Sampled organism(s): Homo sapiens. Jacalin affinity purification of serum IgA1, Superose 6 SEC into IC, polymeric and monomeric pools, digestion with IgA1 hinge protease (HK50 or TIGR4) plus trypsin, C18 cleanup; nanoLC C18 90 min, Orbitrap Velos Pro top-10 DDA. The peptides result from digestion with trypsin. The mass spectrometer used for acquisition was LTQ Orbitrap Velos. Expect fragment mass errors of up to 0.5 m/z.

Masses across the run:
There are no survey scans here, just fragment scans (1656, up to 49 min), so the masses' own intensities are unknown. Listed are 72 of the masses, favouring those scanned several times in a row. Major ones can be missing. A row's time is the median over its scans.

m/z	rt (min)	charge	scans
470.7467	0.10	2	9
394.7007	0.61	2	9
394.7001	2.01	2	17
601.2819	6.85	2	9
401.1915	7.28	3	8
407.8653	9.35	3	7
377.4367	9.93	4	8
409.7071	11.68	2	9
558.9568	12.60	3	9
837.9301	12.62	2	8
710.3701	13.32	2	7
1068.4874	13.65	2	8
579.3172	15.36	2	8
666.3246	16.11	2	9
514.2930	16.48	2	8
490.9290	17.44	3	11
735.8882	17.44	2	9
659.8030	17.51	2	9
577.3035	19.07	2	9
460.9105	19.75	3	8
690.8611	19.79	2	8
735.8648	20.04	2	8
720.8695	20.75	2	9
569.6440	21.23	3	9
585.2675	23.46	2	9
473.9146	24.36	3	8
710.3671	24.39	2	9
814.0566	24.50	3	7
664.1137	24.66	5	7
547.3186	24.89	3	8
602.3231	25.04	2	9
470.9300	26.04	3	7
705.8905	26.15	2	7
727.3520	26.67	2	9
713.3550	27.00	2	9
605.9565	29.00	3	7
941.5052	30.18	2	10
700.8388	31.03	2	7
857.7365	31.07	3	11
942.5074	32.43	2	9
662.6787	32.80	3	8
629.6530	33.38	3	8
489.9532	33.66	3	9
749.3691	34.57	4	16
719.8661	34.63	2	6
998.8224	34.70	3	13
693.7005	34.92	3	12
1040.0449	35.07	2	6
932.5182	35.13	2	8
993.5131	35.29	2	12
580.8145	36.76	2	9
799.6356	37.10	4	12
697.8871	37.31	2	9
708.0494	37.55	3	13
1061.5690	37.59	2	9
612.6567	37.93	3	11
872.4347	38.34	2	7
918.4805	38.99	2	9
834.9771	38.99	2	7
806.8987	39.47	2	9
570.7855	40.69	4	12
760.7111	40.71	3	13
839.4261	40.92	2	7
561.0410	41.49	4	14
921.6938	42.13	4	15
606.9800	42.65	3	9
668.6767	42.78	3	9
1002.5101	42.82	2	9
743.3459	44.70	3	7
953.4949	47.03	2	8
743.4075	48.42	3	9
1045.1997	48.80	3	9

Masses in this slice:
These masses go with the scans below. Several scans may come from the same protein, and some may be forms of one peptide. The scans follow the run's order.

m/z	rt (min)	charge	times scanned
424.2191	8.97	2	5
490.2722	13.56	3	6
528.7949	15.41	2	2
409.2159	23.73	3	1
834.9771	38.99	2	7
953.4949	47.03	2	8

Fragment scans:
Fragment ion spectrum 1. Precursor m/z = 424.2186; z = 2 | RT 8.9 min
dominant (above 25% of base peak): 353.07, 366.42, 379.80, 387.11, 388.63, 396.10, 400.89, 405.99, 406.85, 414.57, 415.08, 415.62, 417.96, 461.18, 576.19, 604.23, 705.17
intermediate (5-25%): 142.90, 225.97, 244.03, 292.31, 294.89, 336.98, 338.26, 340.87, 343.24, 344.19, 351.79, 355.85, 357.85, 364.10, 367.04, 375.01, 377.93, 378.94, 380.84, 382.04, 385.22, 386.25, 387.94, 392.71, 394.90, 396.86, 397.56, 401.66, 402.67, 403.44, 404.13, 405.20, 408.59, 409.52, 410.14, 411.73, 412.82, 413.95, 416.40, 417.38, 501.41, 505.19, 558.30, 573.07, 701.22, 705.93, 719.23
Possible identities:
- AAEDWKK [99%]
Protein: Immunoglobulin heavy constant alpha 1 (IGHA1, P01876) (or a close relative)
Annotation: 142.90 [b2]; 244.03 [a3]; 353.07 [y5 2+]; 387.11 [b4]; 387.94 [b4 isotope]; 388.63 [y6 2+]; 415.08 [prec-H2O 2+]; 461.18 [y3]; 558.30 [y4-H2O]; 573.07 [b5]; 576.19 [y4]; 701.22 [b6]; 705.17 [y5]

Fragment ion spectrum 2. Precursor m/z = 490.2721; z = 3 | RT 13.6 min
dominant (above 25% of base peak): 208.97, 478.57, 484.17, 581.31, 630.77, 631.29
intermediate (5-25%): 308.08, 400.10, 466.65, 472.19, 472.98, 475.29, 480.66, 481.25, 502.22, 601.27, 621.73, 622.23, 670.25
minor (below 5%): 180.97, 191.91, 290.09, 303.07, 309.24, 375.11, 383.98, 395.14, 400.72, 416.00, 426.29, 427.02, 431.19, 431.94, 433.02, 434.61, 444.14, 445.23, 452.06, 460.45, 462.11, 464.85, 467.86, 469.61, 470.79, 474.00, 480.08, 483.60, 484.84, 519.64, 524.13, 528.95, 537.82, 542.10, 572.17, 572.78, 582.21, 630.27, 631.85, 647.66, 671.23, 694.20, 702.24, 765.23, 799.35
Possible identities:
- AHVSFKPTVAQQR [99%]
Protein: Inter-alpha-trypsin inhibitor heavy chain H2 (ITIH2, P19823)
Annotation: 180.97 [a2]; 208.97 [b2]; 308.08 [b3]; 395.14 [b4]; 400.10 [y7 2+]; 431.19 [y3]; 434.61 [b8 2+]; 466.65 [y12 3+]; 475.29 [b9-H2O 2+]; 502.22 [y4]; 519.64 [b10 2+]; 537.82 [y9 2+]; 542.10 [b5]; 581.31 [y10 2+]; 601.27 [y5]; 621.73 [y11-H2O 2+]; 630.77 [y11 2+]; 670.25 [b6]; 671.23 [b6 isotope]; 799.35 [y7]

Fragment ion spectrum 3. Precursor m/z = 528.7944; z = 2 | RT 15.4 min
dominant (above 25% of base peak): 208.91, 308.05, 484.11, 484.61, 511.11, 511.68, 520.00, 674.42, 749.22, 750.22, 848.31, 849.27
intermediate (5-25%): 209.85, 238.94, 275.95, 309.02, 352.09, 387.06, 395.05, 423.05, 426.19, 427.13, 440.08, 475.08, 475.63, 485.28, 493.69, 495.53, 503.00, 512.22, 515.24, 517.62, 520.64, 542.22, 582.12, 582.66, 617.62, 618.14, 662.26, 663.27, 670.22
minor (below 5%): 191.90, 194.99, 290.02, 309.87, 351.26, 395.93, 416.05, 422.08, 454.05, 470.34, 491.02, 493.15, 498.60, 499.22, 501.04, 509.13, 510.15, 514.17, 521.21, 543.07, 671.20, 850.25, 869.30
Relative to scan 2, the neutral mass is about 412.22 Da lighter. Shared peaks include scan 2's b2, b3, b4, b5 and b6. Moved by the same mass: that scan's y7 to 387.06 (y4 here).
Possible identities:
- AHVSFKPTVA [99%]
Protein: Inter-alpha-trypsin inhibitor heavy chain H2 (ITIH2, P19823)
Annotation: 208.91 [b2]; 308.05 [b3]; 387.06 [y4]; 395.05 [b4]; 484.11 [b9 2+ or y9-H2O 2+]; 493.15 [y9 2+]; 514.17 [a5]; 515.24 [y5]; 520.00 [prec-H2O 2+]; 542.22 [b5]; 543.07 [b5 isotope]; 662.26 [y6]; 670.22 [b6]; 749.22 [y7]; 750.22 [b7-NH3]; 848.31 [y8]

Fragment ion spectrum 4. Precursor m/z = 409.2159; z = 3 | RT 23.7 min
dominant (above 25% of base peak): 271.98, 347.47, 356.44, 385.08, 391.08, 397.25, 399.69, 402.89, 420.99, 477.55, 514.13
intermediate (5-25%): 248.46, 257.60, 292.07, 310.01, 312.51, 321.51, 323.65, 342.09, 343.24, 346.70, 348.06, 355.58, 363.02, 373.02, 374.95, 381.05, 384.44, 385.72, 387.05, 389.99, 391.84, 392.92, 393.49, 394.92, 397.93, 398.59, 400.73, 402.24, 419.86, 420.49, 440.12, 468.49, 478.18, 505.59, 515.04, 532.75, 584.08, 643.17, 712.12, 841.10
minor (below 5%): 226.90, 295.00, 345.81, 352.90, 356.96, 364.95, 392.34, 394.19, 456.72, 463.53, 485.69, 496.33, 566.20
Possible identities:
- PGERGSQEIPR [90%]
Protein: Transmembrane protein 200C (TMEM200C, A6NKL6)
Annotation: 271.98 [y2]; 312.51 [y5-H2O 2+]; 321.51 [y5 2+]; 347.47 [b7-H2O 2+]; 356.44 [b7 2+]; 385.08 [y3]; 393.49 [y7 2+]; 420.99 [b8 2+]; 440.12 [b4]; 477.55 [b9 2+]; 514.13 [y4]; 515.04 [y4 isotope]; 584.08 [b6]; 841.10 [b8]

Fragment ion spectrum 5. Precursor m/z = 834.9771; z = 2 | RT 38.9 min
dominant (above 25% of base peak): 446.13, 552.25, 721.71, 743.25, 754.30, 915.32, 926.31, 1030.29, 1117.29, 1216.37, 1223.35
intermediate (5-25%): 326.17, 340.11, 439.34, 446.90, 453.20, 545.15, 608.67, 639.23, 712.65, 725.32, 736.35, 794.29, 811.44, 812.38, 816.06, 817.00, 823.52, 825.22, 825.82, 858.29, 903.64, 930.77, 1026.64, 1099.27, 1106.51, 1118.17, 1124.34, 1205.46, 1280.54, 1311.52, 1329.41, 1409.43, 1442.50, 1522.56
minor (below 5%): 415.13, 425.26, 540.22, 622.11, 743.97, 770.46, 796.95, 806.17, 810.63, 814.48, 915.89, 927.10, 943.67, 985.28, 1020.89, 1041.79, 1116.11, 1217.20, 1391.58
Possible identities:
- LIILVSDGDPTVGELK [99%]
Protein: Inter-alpha-trypsin inhibitor heavy chain H2 (ITIH2, P19823)
Annotation: 340.11 [b3]; 425.26 [a4]; 446.13 [y4]; 453.20 [b4]; 545.15 [y5]; 552.25 [b5]; 608.67 [y12 2+]; 639.23 [b6]; 721.71 [y14 2+]; 725.32 [y7-H2O]; 736.35 [b7-H2O]; 743.25 [y7]; 754.30 [b7]; 794.29 [b8-NH3]; 811.44 [b8]; 825.82 [prec-H2O 2+]; 858.29 [y8]; 915.32 [y9]; 926.31 [b9]; 1030.29 [y10]; 1099.27 [y11-H2O]; 1106.51 [b11-H2O]; 1117.29 [y11]; 1118.17 [y11 isotope]; 1124.34 [b11]; 1205.46 [b12-H2O]; 1216.37 [y12]; 1217.20 [y12 isotope]; 1223.35 [b12]; 1280.54 [b13]; 1311.52 [y13-H2O]; 1329.41 [y13]; 1391.58 [b14-H2O]; 1409.43 [b14]; 1442.50 [y14]; 1522.56 [b15]

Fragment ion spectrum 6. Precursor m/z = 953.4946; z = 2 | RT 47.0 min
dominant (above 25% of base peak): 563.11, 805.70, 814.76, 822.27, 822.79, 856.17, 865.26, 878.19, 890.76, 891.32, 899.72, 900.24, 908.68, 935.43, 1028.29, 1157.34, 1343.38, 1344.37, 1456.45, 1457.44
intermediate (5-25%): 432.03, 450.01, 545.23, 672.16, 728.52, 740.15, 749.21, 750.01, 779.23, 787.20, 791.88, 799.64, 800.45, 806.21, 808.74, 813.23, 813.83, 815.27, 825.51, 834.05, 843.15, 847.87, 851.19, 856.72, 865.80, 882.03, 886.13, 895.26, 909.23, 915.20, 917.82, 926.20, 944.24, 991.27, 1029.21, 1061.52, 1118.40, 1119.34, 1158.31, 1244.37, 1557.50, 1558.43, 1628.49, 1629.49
Possible identities:
- FDPAKLDQIESVITATSA [99%]
Protein: Inter-alpha-trypsin inhibitor heavy chain H2 (ITIH2, P19823)
Annotation: 432.03 [y5-H2O]; 450.01 [y5]; 545.23 [y6-H2O]; 563.11 [y6]; 672.16 [b6]; 728.52 [b13 2+]; 749.21 [y8]; 750.01 [y8 isotope]; 779.23 [b14 2+]; 787.20 [b7]; 813.23 [y16-H2O 2+]; 814.76 [b15 2+]; 822.27 [y16 2+]; 865.26 [b16 2+]; 878.19 [y9]; 915.20 [b8]; 944.24 [prec-H2O 2+]; 991.27 [y10]; 1028.29 [b9]; 1029.21 [b9 isotope]; 1119.34 [y11]; 1157.34 [b10]; 1158.31 [b10 isotope]; 1244.37 [b11]; 1343.38 [b12]; 1344.37 [b12 isotope]; 1456.45 [b13]; 1457.44 [b13 isotope]; 1557.50 [b14]; 1558.43 [b14 isotope]; 1628.49 [b15]; 1629.49 [b15 isotope]

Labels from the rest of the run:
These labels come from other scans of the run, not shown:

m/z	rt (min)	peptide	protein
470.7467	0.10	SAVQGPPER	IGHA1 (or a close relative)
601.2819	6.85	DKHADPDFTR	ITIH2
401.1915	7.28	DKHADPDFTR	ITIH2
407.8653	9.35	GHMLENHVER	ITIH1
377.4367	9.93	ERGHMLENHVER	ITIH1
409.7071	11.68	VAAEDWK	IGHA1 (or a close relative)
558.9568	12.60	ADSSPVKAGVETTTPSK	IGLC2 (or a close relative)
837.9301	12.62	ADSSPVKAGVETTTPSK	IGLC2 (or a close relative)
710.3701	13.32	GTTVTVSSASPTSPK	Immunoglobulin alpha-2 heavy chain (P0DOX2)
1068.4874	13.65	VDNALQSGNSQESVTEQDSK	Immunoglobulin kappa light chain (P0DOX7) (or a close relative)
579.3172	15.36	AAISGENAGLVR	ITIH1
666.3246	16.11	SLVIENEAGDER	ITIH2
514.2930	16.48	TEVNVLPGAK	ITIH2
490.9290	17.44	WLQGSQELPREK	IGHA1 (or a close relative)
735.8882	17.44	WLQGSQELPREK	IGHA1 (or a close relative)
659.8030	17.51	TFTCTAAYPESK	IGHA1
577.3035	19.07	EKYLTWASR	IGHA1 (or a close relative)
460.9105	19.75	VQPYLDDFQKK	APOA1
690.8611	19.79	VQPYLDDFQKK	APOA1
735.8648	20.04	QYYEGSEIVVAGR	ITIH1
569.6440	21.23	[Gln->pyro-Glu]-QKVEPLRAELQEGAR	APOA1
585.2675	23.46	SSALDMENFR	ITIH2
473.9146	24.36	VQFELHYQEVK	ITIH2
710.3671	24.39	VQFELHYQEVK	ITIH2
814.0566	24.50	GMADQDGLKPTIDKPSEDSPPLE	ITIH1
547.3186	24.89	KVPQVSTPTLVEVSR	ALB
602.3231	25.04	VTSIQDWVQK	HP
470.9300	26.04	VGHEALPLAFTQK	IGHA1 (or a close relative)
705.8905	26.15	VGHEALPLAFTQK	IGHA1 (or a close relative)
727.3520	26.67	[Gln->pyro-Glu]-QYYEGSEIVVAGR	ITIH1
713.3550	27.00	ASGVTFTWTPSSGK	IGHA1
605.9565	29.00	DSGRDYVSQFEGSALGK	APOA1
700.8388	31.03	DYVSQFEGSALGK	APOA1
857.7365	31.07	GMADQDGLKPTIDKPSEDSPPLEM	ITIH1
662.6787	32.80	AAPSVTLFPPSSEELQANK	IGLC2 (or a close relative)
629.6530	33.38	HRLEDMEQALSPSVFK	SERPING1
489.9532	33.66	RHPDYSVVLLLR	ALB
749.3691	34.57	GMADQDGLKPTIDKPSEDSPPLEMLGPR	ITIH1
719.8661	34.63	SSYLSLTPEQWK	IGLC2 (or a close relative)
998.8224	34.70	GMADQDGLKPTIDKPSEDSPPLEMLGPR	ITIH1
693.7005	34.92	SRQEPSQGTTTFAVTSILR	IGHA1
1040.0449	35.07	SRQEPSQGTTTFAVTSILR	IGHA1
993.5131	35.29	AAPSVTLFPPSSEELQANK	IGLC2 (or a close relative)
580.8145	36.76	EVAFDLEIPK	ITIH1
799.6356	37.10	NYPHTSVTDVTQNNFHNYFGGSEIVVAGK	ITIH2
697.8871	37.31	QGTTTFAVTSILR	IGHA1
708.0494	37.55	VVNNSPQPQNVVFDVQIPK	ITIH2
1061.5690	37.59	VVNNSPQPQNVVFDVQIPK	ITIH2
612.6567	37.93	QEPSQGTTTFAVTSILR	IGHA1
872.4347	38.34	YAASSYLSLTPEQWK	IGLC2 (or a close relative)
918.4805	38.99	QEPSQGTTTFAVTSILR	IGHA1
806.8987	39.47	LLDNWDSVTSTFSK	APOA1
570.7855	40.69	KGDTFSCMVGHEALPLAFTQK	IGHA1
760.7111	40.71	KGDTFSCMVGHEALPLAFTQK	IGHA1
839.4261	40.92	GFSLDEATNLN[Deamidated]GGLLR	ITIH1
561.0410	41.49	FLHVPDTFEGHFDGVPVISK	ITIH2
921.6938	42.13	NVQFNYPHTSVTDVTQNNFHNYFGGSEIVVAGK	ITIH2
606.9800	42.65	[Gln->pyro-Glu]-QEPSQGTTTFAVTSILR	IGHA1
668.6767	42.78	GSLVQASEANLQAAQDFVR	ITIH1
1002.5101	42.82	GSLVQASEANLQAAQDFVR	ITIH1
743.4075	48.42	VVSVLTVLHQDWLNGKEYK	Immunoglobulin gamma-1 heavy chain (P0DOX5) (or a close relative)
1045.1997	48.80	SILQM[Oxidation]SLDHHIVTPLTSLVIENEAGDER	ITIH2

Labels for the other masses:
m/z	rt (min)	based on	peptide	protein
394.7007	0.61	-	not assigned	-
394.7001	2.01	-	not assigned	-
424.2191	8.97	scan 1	AAEDWKK	IGHA1 (or a close relative)
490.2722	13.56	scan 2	AHVSFKPTVAQQR	ITIH2
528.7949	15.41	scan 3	AHVSFKPTVA	ITIH2
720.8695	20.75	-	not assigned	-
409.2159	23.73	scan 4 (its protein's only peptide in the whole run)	PGERGSQEIPR	TMEM200C (rests on one peptide)
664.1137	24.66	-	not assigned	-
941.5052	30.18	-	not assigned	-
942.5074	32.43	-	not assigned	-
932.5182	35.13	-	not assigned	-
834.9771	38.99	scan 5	LIILVSDGDPTVGELK	ITIH2
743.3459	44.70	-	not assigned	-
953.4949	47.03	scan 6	FDPAKLDQIESVITATSA	ITIH2

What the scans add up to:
- Scans 2, 3, 5 and 6: 4 peptides of Inter-alpha-trypsin inhibitor heavy chain H2 (ITIH2, P19823). These scans cover residues 247-259, 415-430 and 533-550 of its 946 residues.